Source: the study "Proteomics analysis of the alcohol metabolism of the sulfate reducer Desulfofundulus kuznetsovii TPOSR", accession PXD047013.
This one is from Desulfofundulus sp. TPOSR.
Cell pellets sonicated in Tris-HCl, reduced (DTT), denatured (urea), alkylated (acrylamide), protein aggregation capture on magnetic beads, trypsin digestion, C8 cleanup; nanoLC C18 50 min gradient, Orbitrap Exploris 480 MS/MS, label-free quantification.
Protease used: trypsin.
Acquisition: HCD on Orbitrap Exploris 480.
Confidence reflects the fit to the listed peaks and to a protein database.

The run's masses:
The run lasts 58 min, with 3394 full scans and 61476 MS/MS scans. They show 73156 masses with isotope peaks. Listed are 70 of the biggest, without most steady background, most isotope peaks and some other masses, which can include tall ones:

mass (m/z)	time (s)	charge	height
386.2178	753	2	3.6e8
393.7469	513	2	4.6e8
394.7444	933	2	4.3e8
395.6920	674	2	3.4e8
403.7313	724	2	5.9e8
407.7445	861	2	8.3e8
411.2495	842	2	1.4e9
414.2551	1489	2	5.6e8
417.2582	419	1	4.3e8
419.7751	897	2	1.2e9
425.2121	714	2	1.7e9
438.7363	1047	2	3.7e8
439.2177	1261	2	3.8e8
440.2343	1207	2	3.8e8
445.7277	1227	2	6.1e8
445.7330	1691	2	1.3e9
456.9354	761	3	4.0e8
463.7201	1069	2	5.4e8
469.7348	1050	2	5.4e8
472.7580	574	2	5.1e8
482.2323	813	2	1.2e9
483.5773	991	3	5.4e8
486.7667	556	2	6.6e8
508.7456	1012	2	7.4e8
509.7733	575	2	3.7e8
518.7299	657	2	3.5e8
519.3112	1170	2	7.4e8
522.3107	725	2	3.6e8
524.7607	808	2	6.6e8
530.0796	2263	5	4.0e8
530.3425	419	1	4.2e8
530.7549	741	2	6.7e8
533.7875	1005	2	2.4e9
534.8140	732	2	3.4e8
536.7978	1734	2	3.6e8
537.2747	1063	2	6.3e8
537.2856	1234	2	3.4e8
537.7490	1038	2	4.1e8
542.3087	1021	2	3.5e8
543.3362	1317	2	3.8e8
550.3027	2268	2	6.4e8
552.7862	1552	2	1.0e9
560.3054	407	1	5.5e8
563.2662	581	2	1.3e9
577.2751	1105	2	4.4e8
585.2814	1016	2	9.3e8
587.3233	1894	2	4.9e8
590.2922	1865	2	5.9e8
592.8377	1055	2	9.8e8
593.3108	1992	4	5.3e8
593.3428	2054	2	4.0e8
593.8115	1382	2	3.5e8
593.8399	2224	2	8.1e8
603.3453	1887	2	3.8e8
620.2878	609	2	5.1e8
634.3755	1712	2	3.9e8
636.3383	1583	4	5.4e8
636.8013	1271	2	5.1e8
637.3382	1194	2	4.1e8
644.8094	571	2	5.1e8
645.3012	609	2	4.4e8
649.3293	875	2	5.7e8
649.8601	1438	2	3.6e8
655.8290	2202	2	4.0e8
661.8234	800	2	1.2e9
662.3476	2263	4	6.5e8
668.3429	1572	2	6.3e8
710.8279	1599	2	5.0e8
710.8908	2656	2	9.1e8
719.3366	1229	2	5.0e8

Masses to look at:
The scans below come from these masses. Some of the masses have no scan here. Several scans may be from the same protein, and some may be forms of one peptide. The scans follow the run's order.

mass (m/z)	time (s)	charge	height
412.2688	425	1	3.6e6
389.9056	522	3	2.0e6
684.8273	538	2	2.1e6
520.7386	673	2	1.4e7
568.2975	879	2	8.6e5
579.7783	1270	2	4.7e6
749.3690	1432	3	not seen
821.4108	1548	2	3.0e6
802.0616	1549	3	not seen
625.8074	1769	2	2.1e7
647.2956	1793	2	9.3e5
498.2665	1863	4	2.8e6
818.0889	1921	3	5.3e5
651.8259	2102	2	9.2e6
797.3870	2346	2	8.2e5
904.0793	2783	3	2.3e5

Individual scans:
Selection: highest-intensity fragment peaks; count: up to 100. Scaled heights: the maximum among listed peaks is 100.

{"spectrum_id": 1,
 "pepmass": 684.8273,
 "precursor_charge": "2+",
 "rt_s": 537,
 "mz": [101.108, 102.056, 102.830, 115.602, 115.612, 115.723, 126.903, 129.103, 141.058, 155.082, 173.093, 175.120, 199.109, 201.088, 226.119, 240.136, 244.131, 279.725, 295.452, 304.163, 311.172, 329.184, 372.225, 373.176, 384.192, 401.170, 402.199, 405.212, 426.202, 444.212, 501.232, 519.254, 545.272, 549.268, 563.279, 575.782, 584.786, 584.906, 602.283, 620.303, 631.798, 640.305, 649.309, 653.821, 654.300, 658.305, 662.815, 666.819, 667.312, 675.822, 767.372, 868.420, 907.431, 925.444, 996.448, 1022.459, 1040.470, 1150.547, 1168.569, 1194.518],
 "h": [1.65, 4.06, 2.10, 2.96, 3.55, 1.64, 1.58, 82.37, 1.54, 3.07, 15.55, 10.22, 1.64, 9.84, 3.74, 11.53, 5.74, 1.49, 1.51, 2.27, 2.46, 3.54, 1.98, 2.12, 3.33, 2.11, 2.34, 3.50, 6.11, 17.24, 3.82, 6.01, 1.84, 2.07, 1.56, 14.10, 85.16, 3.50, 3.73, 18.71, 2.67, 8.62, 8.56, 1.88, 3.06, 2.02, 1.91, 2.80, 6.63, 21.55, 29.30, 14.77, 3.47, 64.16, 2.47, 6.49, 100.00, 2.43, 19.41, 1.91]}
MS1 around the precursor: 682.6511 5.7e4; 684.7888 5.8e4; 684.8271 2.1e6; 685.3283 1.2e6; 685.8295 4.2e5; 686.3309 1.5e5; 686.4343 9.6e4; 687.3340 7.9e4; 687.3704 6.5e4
Annotation:
y1+ 175.120
y2+ 304.163
y3+ 405.212
y4+ 519.254
y5+ 620.303
y6+ 767.372
y6++ 384.192
y7+ 868.420
y8+ 925.444
y9+ 1040.470
y10+ 1168.569
y10++ 584.786
y11++ 649.309
b2+ 201.088
b3+ 329.184
b4+ 444.212
b5+ 501.232
b6+ 602.283
y8-H2O+ 907.431
y9-H2O+ 1022.459
y10-H2O+ 1150.547
y10-H2O++ 575.782
y11-H2O++ 640.305
b3-H2O+ 311.172
b4-H2O+ 426.202
a2+ 173.093
p-H2O++ 675.822
int KD 244.131
int EKD 373.176
int KDGT 402.199
immonium K 101.108
immonium E 102.056
Candidate: AEKDGTFTNTER
Estimated probability: 99%
Protein: Formate dehydrogenase (NADP) alpha subunit (SAMN02745219_03250, A0A1M6LVE9, Desulfofundulus thermosubterraneus)

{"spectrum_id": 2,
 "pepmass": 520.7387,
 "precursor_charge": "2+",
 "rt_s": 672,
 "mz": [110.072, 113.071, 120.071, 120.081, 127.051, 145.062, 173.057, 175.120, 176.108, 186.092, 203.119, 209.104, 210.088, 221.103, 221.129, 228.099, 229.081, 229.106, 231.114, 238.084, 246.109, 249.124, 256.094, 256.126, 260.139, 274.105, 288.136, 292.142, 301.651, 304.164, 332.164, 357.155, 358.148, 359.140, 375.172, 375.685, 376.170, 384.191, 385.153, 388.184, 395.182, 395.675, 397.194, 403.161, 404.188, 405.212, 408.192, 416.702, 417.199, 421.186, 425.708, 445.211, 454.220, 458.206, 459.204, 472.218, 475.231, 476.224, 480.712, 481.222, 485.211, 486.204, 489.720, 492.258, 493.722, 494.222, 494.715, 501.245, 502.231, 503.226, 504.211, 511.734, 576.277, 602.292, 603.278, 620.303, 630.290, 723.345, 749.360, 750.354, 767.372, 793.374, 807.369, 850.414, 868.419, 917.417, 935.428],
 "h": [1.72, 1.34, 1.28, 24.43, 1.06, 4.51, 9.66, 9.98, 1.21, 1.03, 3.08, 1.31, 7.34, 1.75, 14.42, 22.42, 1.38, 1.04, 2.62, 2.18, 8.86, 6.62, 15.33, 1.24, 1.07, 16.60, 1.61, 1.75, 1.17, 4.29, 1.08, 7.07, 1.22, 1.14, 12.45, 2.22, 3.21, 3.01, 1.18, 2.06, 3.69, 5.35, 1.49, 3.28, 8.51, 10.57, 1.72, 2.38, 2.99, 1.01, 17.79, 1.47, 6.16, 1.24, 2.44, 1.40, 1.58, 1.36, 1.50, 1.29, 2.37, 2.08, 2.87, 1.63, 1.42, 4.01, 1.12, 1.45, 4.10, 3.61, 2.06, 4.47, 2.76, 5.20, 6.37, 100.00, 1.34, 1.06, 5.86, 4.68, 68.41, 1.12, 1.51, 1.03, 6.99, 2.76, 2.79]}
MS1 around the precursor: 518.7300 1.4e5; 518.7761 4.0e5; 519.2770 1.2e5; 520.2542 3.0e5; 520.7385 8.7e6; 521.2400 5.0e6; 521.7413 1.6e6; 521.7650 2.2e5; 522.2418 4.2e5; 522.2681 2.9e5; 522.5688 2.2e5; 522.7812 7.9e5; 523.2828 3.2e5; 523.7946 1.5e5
Relative to scan 1, the neutral mass is about 328.18 Da lighter. Shared peaks include scan 1's y1+, y2+, y3+, y5+, y6+, y6++ and y7+. Shifted by that mass: scan 1's b5+ to 173.057 (b2+ here), b6+ to 274.105 (b3+ here).
Annotation:
y1+ 175.120
y2+ 304.164
y3+ 405.212
y5+ 620.303
y6+ 767.372
y6++ 384.191
y7+ 868.419
b2+ 173.057
b3+ 274.105
y3-NH3+ 388.184
y4-H2O+ 501.245
y4-NH3+ 502.231
y5-H2O+ 602.292
y5-NH3+ 603.278
y5-H2O++ 301.651
y6-H2O+ 749.360
y7-H2O+ 850.414
y7-H2O++ 425.708
y8-H2O++ 454.220
b3-H2O+ 256.094
b4-H2O+ 403.161
b5-H2O+ 504.211
a2+ 145.062
a3+ 246.109
p-H2O++ 511.734
int TF-CO 221.129
int TF-H2O 231.114
int TF 249.124
immonium F 120.081
Candidate: DGTFTNTER
Estimated probability: 99%
Protein: Formate dehydrogenase (NADP) alpha subunit (SAMN02745219_03250, A0A1M6LVE9, Desulfofundulus thermosubterraneus)

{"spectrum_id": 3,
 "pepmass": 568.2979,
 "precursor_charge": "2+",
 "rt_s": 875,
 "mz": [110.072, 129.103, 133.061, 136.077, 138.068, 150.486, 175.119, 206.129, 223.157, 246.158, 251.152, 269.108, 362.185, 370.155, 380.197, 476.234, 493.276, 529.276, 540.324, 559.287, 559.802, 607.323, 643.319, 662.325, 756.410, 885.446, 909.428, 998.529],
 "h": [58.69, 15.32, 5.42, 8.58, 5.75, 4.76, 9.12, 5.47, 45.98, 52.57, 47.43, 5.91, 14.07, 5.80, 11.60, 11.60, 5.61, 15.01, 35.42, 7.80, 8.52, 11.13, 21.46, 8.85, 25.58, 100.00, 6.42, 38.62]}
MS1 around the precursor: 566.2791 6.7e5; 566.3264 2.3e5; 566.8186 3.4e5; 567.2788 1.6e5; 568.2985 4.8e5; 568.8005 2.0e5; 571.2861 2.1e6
Annotation:
y1+ 175.119
y2+ 246.158
y5+ 529.276
y6+ 643.319
y7+ 756.410
y8+ 885.446
y9+ 998.529
b2+ 251.152
b3+ 380.197
b4+ 493.276
b5+ 607.323
b3-H2O+ 362.185
a2+ 223.157
p-H2O++ 559.287
immonium H 110.072
Candidate: HLEINPADAR
Estimated probability: 99%
Protein: Formate dehydrogenase (NADP) alpha subunit (SAMN02745219_03250, A0A1M6LVE9, Desulfofundulus thermosubterraneus)

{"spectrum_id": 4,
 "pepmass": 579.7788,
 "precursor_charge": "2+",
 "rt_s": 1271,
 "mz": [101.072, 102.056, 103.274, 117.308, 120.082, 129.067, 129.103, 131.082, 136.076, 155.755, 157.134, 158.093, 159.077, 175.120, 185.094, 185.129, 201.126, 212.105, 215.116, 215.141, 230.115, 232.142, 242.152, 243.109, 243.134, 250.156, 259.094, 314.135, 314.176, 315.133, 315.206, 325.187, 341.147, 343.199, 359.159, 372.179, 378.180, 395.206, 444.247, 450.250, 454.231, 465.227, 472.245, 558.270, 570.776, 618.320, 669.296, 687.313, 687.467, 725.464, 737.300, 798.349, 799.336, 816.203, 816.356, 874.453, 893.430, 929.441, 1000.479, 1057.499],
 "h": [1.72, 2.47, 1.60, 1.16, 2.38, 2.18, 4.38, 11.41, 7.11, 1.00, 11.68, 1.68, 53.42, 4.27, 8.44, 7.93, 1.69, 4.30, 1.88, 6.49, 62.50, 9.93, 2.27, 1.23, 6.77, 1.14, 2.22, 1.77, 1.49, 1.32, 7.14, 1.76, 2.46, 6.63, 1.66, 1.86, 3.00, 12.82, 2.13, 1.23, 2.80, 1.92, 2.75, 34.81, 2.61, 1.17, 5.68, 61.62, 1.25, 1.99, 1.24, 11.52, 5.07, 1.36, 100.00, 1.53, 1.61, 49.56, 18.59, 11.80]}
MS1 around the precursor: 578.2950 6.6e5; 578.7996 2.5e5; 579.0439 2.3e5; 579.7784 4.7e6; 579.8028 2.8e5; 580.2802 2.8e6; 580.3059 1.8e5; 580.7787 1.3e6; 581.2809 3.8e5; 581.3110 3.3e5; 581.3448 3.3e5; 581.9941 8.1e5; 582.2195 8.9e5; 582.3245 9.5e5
Annotation:
y1+ 175.120
y2+ 232.142
y3+ 395.206
y4+ 558.270
y5+ 687.313
y6+ 816.356
y7+ 929.441
y7++ 465.227
y8+ 1000.479
y9+ 1057.499
b2+ 159.077
b3+ 230.115
b4+ 343.199
b5+ 472.245
y1-NH3+ 158.093
y2-NH3+ 215.116
y3-NH3+ 378.180
y5-H2O+ 669.296
y6-H2O+ 798.349
y6-NH3+ 799.336
b3-H2O+ 212.105
b4-H2O+ 325.187
b5-H2O+ 454.231
a2+ 131.082
a4+ 315.206
a5+ 444.247
p-H2O++ 570.776
int GA-CO 101.072
int GA 129.067
int AL-CO 157.134
int AL 185.129
int LE-CO 215.141
int GAL 242.152
int LE 243.134
int EE 259.094
int LEE 372.179
immonium E 102.056
immonium Y 136.076
Candidate: TGALEEYYGR
Estimated probability: 99%
Protein: Formate dehydrogenase (NADP) alpha subunit (SAMN02745219_03250, A0A1M6LVE9, Desulfofundulus thermosubterraneus)

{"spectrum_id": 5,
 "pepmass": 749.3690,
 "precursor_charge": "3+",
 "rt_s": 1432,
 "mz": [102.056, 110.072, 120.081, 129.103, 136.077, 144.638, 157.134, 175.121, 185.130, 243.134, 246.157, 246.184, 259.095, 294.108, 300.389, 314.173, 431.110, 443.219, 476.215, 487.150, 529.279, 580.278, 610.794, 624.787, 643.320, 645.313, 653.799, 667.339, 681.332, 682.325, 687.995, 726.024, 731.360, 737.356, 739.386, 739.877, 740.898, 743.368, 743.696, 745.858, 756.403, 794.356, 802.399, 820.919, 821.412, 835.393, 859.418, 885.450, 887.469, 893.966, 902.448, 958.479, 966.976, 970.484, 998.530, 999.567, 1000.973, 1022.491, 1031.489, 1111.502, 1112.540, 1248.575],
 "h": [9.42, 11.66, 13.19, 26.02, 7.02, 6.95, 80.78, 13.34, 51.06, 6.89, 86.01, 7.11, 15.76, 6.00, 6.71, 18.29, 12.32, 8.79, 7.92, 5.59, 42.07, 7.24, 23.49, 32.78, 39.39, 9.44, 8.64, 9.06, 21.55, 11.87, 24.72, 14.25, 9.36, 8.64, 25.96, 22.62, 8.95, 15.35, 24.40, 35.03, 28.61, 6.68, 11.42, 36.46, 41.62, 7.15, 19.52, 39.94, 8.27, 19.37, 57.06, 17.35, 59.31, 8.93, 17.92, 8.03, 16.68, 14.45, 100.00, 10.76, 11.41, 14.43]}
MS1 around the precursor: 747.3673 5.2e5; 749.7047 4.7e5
Compared with scan 3, this peptide measures about 1110.50 Da heavier. Recurring here: that scan's y1+, y2+, y5+, y6+, y7+, y8+ and y9+.
Annotation:
y1+ 175.121
y2+ 246.157
y5+ 529.279
y6+ 643.320
y7+ 756.403
y8+ 885.450
y9+ 998.530
y13++ 739.386
y14++ 820.919
y15++ 902.448
y16++ 966.976
y17++ 1031.489
y17+++ 687.995
b2+ 185.130
b3+ 314.173
b4+ 443.219
b9+ 1111.502
b10+ 1248.575
b10++ 624.787
b11++ 681.332
b12++ 745.858
b13++ 802.399
b14++ 859.418
b17++ 1000.973
y17-H2O++ 1022.491
a2+ 157.134
p-H2O+++ 743.368
p-NH3+++ 743.696
int LE 243.134
int EE 259.095
immonium E 102.056
immonium H 110.072
immonium Y 136.077
Candidate: ALEEYYGREHLEINPADAR
Estimated probability: 99%
Protein: Formate dehydrogenase (NADP) alpha subunit (SAMN02745219_03250, A0A1M6LVE9, Desulfofundulus thermosubterraneus)

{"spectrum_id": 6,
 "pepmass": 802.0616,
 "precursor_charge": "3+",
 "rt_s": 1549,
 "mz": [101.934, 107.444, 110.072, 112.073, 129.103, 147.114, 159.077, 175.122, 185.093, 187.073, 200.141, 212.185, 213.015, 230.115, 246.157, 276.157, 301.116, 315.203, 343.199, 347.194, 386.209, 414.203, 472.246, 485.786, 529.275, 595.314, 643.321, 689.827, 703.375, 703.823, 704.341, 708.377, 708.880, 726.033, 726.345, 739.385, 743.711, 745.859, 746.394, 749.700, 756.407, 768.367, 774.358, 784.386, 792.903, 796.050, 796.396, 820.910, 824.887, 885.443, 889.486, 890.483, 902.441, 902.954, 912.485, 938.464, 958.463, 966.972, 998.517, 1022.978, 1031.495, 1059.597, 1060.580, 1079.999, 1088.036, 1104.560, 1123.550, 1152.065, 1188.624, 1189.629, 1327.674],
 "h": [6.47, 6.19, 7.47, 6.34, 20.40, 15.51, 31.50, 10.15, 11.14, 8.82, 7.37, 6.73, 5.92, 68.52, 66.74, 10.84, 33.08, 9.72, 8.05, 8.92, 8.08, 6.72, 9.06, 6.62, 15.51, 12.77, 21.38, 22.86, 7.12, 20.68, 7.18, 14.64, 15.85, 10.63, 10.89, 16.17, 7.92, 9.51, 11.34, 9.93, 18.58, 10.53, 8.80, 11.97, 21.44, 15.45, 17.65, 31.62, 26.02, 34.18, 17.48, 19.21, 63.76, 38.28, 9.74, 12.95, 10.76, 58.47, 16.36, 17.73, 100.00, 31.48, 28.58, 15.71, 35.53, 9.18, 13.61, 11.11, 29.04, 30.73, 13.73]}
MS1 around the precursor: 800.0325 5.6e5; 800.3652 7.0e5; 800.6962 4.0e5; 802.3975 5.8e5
Compared with scan 5, this peptide measures about 158.08 Da heavier. The peaks in common include scan 5's y7+, y8+, y9+, y13++, y14++, y15++, y16++ and y17++. Moved by the same mass, divided by the ion's charge: that scan's b2+ to 343.199 (b4+ here), b3+ to 472.246 (b5+ here), b10++ to 703.823 (b12++ here), b12++ to 824.887 (b14++ here), b14++ to 938.464 (b16++ here).
Annotation:
y1+ 175.122
y2+ 246.157
y5+ 529.275
y6+ 643.321
y7+ 756.407
y8+ 885.443
y9+ 998.517
y13++ 739.385
y14++ 820.910
y15++ 902.441
y16++ 966.972
y17++ 1031.495
y18++ 1088.036
y19++ 1123.550
y20++ 1152.065
b2+ 159.077
b3+ 230.115
b4+ 343.199
b5+ 472.246
b12++ 703.823
b14++ 824.887
b16++ 938.464
b19++ 1079.999
y4-H2O+ 414.203
y16-NH3++ 958.463
y17-NH3++ 1022.978
a4+ 315.203
p-H2O+++ 796.050
p-NH3+++ 796.396
int AD 187.073
immonium H 110.072
Candidate: TGALEEYYGREHLEINPADAR
Estimated probability: 99%
Protein: Formate dehydrogenase (NADP) alpha subunit (SAMN02745219_03250, A0A1M6LVE9, Desulfofundulus thermosubterraneus)

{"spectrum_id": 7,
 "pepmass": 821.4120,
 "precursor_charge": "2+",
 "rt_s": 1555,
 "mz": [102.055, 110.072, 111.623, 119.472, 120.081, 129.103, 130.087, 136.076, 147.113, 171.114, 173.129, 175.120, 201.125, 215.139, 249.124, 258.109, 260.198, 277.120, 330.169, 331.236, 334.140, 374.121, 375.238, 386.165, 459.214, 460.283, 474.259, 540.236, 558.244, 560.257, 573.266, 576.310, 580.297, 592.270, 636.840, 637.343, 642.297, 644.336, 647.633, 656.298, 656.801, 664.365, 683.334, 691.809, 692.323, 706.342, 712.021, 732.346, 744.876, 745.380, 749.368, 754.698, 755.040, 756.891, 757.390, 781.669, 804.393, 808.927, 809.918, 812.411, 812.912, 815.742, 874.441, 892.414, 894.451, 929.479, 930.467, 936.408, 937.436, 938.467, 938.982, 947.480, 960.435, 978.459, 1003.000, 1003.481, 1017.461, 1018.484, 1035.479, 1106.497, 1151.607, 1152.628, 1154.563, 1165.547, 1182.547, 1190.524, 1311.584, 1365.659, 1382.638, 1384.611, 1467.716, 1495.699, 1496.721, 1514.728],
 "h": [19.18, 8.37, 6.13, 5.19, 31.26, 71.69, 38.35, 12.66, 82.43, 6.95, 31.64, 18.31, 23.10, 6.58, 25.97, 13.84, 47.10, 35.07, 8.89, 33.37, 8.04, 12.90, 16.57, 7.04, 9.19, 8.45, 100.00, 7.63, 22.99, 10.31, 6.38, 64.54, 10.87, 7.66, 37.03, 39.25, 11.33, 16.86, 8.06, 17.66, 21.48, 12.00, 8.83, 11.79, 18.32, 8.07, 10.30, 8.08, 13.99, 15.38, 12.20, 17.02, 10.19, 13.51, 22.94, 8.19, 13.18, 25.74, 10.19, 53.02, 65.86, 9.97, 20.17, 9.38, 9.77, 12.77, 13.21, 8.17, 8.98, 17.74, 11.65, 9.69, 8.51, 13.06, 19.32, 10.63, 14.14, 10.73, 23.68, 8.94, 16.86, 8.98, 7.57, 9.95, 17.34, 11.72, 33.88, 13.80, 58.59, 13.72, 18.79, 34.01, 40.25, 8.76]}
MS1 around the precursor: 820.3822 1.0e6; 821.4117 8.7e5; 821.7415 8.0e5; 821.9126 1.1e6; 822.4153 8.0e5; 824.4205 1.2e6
Annotation:
y1+ 147.113
y2+ 260.198
y3+ 331.236
y4+ 460.283
y6+ 664.365
y8+ 894.451
y10+ 1151.607
y10++ 576.310
y13++ 756.891
b2+ 277.120
b5+ 592.270
b8+ 978.459
b9+ 1035.479
b10+ 1182.547
b11+ 1311.584
b11++ 656.298
b12+ 1382.638
b12++ 691.809
b13+ 1495.699
y1-H2O+ 129.103
y1-NH3+ 130.087
b8-H2O+ 960.435
b9-H2O+ 1017.461
a1+ 102.055
a2+ 249.124
a13+ 1467.716
p-H2O++ 812.411
p-NH3++ 812.912
int EGF 334.140
immonium F 120.081
b11++ isotope 656.801
y13++ isotope 757.390
Candidate: EFVDTRTEGFEALK
Estimated probability: 99%
Protein: Formate dehydrogenase (NADP) alpha subunit (SAMN02745219_03250, A0A1M6LVE9, Desulfofundulus thermosubterraneus)

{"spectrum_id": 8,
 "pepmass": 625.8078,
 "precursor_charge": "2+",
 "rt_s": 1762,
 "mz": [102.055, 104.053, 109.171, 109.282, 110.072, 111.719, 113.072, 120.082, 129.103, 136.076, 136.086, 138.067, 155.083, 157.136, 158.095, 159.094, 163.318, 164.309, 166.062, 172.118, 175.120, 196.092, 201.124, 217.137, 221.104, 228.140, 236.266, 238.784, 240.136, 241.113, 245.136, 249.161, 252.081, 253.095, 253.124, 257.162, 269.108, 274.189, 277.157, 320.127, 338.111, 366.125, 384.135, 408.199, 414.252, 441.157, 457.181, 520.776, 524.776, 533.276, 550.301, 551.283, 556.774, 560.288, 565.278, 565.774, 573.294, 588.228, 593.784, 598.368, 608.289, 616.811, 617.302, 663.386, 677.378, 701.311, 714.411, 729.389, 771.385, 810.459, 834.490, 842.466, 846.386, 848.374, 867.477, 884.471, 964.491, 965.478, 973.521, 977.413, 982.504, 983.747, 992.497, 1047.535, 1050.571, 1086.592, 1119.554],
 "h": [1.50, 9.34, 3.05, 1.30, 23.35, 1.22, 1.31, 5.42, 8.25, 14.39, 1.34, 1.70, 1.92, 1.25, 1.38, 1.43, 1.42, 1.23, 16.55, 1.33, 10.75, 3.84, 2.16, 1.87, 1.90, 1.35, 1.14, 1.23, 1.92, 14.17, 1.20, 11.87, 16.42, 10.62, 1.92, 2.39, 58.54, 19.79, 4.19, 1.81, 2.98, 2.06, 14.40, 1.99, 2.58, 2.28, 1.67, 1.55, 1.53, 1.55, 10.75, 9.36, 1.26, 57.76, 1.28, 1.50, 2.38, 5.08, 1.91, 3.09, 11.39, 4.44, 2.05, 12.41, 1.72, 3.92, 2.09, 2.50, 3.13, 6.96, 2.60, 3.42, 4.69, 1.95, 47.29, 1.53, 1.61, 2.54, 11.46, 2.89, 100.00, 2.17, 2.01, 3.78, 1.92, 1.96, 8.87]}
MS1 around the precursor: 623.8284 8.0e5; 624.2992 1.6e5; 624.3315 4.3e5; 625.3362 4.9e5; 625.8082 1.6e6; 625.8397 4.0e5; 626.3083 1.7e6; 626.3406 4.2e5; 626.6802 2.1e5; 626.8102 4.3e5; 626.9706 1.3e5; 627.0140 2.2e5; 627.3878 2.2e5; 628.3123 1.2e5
Annotation:
y1+ 175.120
y2+ 274.189
y4+ 550.301
y5+ 663.386
y6+ 810.459
y7+ 867.477
y8+ 982.504
y9+ 1119.554
y9++ 560.288
b2+ 269.108
b3+ 384.135
b4+ 441.157
b5+ 588.228
b6+ 701.311
b7+ 848.374
y1-NH3+ 158.095
y2-NH3+ 257.162
y4-NH3+ 533.276
y8-H2O+ 964.491
y8-NH3+ 965.478
y9-H2O++ 551.283
b3-H2O+ 366.125
a2+ 241.113
int HD 253.095
int DGF 320.127
immonium E 102.055
immonium M 104.053
immonium H 110.072
immonium F 120.082
Candidate: MHDGFLFEVR
Estimated probability: 50%
Other candidates: MHDGFIFEVR (confidence 50%)
Protein: Fructose-1,6-bisphosphate aldolase/phosphatase (fbp, A0A1M6EZI1, Desulfofundulus thermosubterraneus)

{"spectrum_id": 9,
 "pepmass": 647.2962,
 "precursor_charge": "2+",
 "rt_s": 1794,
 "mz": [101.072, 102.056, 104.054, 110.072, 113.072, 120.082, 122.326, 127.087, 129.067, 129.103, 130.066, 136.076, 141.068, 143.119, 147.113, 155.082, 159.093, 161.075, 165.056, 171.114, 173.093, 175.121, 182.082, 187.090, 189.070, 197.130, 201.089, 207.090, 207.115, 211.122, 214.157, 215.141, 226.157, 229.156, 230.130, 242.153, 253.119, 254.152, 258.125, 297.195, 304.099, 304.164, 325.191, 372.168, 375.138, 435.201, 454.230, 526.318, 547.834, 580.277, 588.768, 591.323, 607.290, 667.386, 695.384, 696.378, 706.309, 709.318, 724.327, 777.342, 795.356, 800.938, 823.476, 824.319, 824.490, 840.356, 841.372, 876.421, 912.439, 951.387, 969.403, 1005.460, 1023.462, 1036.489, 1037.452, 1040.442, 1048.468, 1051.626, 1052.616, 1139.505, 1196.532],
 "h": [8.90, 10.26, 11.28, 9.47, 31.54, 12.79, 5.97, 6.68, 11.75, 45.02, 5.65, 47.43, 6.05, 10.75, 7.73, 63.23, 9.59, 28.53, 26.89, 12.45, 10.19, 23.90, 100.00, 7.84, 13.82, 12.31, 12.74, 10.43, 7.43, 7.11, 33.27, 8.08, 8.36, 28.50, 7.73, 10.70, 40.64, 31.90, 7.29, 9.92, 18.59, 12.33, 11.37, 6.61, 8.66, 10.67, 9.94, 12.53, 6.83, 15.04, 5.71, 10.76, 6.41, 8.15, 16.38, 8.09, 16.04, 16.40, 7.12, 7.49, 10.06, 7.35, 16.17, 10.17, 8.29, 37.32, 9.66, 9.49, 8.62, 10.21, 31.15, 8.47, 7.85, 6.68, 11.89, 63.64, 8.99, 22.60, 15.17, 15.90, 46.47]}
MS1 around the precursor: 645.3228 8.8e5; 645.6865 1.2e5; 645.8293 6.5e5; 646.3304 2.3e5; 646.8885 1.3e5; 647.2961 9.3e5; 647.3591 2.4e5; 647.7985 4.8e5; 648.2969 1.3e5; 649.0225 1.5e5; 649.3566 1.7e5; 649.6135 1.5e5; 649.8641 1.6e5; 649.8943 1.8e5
Annotation:
y1+ 175.121
y2+ 304.164
y4+ 580.277
y5+ 709.318
y6+ 840.356
y7+ 969.403
y8+ 1040.442
y9+ 1139.505
y10+ 1196.532
b2+ 155.082
b3+ 254.152
b4+ 325.191
b5+ 454.230
y7-H2O+ 951.387
a2+ 127.087
a3+ 226.157
a4+ 297.195
immonium E 102.056
immonium M 104.054
immonium F 120.082
Candidate: PGVAEMEFEER
Estimated probability: 99%
Protein: Fructose-1,6-bisphosphate aldolase/phosphatase (fbp, A0A1M6EZI1, Desulfofundulus thermosubterraneus)

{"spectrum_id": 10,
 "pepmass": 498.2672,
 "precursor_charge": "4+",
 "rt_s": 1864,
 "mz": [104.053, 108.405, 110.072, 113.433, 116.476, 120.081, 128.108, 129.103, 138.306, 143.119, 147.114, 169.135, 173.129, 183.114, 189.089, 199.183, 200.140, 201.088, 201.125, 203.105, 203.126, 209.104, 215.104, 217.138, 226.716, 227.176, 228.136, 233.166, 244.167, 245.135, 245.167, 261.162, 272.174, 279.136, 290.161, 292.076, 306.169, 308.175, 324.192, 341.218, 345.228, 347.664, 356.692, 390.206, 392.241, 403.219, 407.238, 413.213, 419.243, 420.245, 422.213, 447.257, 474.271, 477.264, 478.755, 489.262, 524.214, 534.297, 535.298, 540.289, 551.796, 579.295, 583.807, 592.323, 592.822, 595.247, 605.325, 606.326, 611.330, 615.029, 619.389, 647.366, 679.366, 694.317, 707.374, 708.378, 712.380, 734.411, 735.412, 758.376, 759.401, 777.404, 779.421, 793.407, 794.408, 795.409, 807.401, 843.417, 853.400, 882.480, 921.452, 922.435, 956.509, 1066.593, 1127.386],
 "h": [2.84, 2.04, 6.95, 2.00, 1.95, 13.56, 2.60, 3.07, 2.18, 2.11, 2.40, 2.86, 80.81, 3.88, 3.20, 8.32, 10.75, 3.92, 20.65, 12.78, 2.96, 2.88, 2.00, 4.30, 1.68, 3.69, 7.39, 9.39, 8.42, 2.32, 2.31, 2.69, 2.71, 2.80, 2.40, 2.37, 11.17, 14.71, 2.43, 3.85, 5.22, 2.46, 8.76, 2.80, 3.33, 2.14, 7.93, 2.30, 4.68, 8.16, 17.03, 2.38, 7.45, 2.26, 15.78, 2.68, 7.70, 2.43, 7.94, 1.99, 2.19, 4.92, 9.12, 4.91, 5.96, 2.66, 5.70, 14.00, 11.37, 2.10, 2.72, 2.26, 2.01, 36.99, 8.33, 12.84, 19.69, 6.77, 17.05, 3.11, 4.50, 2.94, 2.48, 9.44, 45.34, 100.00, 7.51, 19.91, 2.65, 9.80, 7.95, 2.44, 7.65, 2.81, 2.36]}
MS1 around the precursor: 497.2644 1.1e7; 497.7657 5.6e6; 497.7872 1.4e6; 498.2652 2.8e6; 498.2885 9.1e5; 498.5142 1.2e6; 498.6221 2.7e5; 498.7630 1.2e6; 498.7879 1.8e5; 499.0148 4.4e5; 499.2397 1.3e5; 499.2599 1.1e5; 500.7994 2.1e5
Annotation:
y3+ 345.228
y4+ 474.271
y5+ 611.330
y5++ 306.169
y6+ 712.380
y6++ 356.692
y7+ 843.417
y7++ 422.213
y8+ 956.509
y8++ 478.755
y9++ 535.298
y10++ 592.323
b3+ 308.175
b4+ 407.238
b6+ 579.295
b7+ 694.317
b7++ 347.664
b8+ 807.401
b9+ 921.452
y7-H2O++ 413.213
y10-NH3++ 583.807
b3-H2O+ 290.161
a2+ 143.119
int INL 341.218
immonium M 104.053
immonium H 110.072
y10++ isotope 592.822
Candidate: VAHVGDDINLIMTHELGR
Estimated probability: 90%
Protein: Fructose-1,6-bisphosphate aldolase/phosphatase (fbp, A0A1M6EZI1, Desulfofundulus thermosubterraneus)

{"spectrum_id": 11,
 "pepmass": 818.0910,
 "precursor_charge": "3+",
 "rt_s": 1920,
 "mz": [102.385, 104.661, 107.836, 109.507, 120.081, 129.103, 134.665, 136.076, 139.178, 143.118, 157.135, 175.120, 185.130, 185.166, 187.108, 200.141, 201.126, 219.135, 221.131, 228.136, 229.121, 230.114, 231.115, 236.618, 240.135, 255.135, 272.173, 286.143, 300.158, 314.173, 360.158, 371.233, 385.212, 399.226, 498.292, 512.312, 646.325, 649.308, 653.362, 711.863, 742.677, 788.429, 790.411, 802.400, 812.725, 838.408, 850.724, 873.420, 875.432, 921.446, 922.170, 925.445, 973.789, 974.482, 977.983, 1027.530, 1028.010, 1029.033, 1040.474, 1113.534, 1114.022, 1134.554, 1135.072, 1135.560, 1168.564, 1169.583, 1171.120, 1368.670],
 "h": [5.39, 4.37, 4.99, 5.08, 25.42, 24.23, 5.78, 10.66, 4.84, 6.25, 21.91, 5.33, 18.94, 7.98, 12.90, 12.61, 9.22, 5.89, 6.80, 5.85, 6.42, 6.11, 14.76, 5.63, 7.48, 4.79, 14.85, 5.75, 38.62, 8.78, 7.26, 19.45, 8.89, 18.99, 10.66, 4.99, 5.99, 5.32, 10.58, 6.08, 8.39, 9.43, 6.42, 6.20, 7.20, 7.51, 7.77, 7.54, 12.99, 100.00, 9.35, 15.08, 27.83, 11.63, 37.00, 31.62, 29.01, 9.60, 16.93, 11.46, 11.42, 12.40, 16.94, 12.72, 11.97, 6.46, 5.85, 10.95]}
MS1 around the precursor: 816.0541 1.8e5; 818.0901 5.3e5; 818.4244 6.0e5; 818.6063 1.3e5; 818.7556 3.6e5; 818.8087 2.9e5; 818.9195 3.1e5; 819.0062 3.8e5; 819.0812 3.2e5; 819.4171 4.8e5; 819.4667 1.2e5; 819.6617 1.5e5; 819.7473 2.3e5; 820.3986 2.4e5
Compared with scan 1, the neutral mass is about 1083.61 Da heavier. Shared peaks include that scan's y1+, y8+, y9+, y10+ and y11++.
Annotation:
y1+ 175.120
y8+ 925.445
y9+ 1040.474
y10+ 1168.564
y11++ 649.308
y17++ 921.446
y18++ 977.983
y19++ 1027.530
y21++ 1134.554
b2+ 185.130
b3+ 300.158
b4+ 399.226
b5+ 498.292
a2+ 157.135
a4+ 371.233
int AAS 230.114
int PAA 240.135
int ADV 286.143
int DVV 314.173
int ADVV 385.212
immonium F 120.081
Candidate: LADVVLPAASFAEKDGTFTNTER
Estimated probability: 90%
Protein: Formate dehydrogenase (NADP) alpha subunit (SAMN02745219_03250, A0A1M6LVE9, Desulfofundulus thermosubterraneus)

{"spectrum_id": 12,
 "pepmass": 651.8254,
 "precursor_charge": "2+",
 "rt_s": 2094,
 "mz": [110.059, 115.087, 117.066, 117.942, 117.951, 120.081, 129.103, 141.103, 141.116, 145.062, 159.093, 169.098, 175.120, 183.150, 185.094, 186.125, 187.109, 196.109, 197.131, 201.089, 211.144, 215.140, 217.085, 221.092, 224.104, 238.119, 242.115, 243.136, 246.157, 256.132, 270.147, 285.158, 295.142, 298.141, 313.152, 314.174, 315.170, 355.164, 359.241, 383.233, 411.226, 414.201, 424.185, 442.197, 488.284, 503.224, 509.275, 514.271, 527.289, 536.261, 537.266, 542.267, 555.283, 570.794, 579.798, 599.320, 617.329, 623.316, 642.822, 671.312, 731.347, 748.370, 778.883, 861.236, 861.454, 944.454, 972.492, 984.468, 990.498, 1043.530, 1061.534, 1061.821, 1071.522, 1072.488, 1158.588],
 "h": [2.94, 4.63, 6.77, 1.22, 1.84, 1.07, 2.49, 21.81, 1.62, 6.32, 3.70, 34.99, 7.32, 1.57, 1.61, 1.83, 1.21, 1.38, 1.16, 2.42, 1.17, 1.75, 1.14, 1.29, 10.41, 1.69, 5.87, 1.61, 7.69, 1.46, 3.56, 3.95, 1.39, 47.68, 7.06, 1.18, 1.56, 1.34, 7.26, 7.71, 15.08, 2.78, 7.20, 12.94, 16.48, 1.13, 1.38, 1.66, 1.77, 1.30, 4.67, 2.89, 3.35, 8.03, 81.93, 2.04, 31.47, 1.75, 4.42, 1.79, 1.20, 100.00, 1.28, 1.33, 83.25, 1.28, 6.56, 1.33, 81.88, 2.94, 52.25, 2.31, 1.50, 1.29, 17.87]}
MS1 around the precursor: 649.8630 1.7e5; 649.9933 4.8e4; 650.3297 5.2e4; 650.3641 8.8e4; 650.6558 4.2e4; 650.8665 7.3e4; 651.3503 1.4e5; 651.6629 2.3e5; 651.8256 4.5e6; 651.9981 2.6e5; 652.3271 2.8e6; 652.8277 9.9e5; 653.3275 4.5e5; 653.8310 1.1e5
Annotation:
y1+ 175.120
y2+ 246.157
y3+ 359.241
y4+ 488.284
y5+ 617.329
y6+ 748.370
y7+ 861.454
y8+ 990.498
y9+ 1061.534
y10+ 1158.588
y10++ 579.798
y11++ 623.316
b2+ 145.062
b3+ 242.115
b4+ 313.152
b5+ 442.197
b6+ 555.283
y5-H2O+ 599.320
y6-NH3+ 731.347
y8-H2O+ 972.492
y9-H2O+ 1043.530
y10-H2O++ 570.794
b3-H2O+ 224.104
b4-H2O+ 295.142
b5-H2O+ 424.185
b6-H2O+ 537.266
a2+ 117.066
a4+ 285.158
a5+ 414.201
a6+ 527.289
p-H2O++ 642.822
int PA-CO 141.103
int PA 169.098
int SP 185.094
int AE 201.089
int EI-CO 215.140
int SPA-H2O 238.119
int EI 243.136
int SPA 256.132
int PAE 298.141
int AEI 314.174
int PAEI 411.226
int EIME 503.224
int PAEIM 542.267
int PAEIME 671.312
Candidate: GSPAEIMEEIAR
Estimated probability: 99%
Protein: Formate dehydrogenase (NADP) alpha subunit (SAMN02745219_03250, A0A1M6LVE9, Desulfofundulus thermosubterraneus)

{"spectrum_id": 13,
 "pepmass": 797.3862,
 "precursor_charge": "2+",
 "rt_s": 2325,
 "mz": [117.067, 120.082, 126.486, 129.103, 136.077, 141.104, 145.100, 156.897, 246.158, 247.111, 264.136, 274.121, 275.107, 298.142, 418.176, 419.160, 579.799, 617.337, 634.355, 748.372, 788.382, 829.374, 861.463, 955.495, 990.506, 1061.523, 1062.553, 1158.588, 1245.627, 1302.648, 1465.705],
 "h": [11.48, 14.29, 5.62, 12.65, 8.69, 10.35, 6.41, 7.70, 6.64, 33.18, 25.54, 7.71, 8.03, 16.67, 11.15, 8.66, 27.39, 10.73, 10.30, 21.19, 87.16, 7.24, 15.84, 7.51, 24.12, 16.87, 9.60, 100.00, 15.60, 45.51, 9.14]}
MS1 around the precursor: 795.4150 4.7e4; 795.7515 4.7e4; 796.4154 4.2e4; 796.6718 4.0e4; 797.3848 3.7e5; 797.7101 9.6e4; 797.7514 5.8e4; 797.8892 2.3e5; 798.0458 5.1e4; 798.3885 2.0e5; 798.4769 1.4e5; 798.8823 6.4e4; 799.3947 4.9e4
Compared with scan 12, this peptide measures about 291.12 Da heavier. Recurring here: scan 12's y2+, y5+, y6+, y7+, y8+, y9+, y10+ and y10++.
Annotation:
y2+ 246.158
y5+ 617.337
y6+ 748.372
y7+ 861.463
y8+ 990.506
y9+ 1061.523
y10+ 1158.588
y10++ 579.799
y11+ 1245.627
y12+ 1302.648
y13+ 1465.705
b2-H2O+ 274.121
b2-NH3+ 275.107
b4-H2O+ 418.176
b4-NH3+ 419.160
b8-NH3+ 829.374
a2+ 264.136
p-H2O++ 788.382
int PAE 298.142
immonium Y 136.077
Candidate: QYGSPAEIMEEIAR
Estimated probability: 99%
Protein: Formate dehydrogenase (NADP) alpha subunit (SAMN02745219_03250, A0A1M6LVE9, Desulfofundulus thermosubterraneus)

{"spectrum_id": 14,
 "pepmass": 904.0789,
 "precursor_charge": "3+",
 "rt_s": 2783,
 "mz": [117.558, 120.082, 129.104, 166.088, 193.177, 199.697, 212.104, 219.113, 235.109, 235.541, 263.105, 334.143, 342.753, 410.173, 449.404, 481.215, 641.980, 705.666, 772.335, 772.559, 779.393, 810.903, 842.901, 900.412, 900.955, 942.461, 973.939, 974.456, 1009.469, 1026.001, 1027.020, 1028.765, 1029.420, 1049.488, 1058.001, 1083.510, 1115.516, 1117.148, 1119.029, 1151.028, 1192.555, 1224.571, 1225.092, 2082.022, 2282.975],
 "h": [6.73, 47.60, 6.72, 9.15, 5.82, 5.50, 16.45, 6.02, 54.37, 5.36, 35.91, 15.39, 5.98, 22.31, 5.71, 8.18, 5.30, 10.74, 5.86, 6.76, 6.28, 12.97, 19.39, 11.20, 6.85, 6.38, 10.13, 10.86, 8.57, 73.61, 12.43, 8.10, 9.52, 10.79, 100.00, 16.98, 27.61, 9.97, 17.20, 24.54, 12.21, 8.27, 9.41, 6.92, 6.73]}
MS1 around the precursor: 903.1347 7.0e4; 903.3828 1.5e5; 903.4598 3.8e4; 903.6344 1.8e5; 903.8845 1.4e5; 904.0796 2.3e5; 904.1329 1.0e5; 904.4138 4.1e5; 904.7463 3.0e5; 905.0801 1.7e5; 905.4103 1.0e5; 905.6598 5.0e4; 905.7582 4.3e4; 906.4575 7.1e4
Annotation:
y14++ 842.901
y15++ 900.412
y16++ 973.939
y17++ 1009.469
y18++ 1058.001
y19++ 1115.516
y20++ 1151.028
y21++ 1224.571
b2+ 263.105
b3+ 410.173
b4+ 481.215
y14-CH4SO++ 810.903
y18-CH4SO++ 1026.001
y18-NH3++ 1049.488
y19-CH4SO++ 1083.510
y20-CH4SO++ 1119.029
a2+ 235.109
int FA 219.113
int FAD 334.143
immonium F 120.082
Candidate: DFFADPAFDQARQM(+15.99)ANEIASYMR
Estimated probability: 55%
Other candidates: DFFADPAFDQARQMANEIASYM(+15.99)R (confidence 35%)
Protein: Fructose-1,6-bisphosphate aldolase/phosphatase (fbp, A0A1M6EZI1, Desulfofundulus thermosubterraneus)

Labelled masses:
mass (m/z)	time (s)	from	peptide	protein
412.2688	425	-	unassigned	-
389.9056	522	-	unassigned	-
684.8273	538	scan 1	AEKDGTFTNTER	Formate dehydrogenase (NADP) alpha subunit (A0A1M6LVE9)
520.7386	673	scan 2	DGTFTNTER	Formate dehydrogenase (NADP) alpha subunit (A0A1M6LVE9)
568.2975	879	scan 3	HLEINPADAR	Formate dehydrogenase (NADP) alpha subunit (A0A1M6LVE9)
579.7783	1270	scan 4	TGALEEYYGR	Formate dehydrogenase (NADP) alpha subunit (A0A1M6LVE9)
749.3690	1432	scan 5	ALEEYYGREHLEINPADAR	Formate dehydrogenase (NADP) alpha subunit (A0A1M6LVE9)
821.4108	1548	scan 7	EFVDTRTEGFEALK	Formate dehydrogenase (NADP) alpha subunit (A0A1M6LVE9)
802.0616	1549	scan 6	TGALEEYYGREHLEINPADAR	Formate dehydrogenase (NADP) alpha subunit (A0A1M6LVE9)
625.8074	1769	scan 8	MHDGFLFEVR (I or L uncertain)	fbp
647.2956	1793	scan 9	PGVAEMEFEER	fbp
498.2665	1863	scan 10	VAHVGDDINLIMTHELGR	fbp
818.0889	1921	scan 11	LADVVLPAASFAEKDGTFTNTER	Formate dehydrogenase (NADP) alpha subunit (A0A1M6LVE9)
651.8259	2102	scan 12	GSPAEIMEEIAR	Formate dehydrogenase (NADP) alpha subunit (A0A1M6LVE9)
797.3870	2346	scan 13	QYGSPAEIMEEIAR	Formate dehydrogenase (NADP) alpha subunit (A0A1M6LVE9)
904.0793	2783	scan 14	DFFADPAFDQARQM(+15.99)ANEIASYMR (site uncertain)	fbp

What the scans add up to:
- Scans 1, 2, 3, 4, 5, 6, 7, 11, 12 and 13: 10 peptides of Formate dehydrogenase (NADP) alpha subunit (SAMN02745219_03250, A0A1M6LVE9, Desulfofundulus thermosubterraneus). These scans cover residues 87-100, 282-304, 338-351 and 434-454 of its 527 residues.
- Scans 8, 9, 10 and 14: 4 peptides of Fructose-1,6-bisphosphate aldolase/phosphatase (fbp, A0A1M6EZI1, Desulfofundulus thermosubterraneus). These scans cover residues 46-63, 109-119, 160-169 and 307-329 of its 364 residues.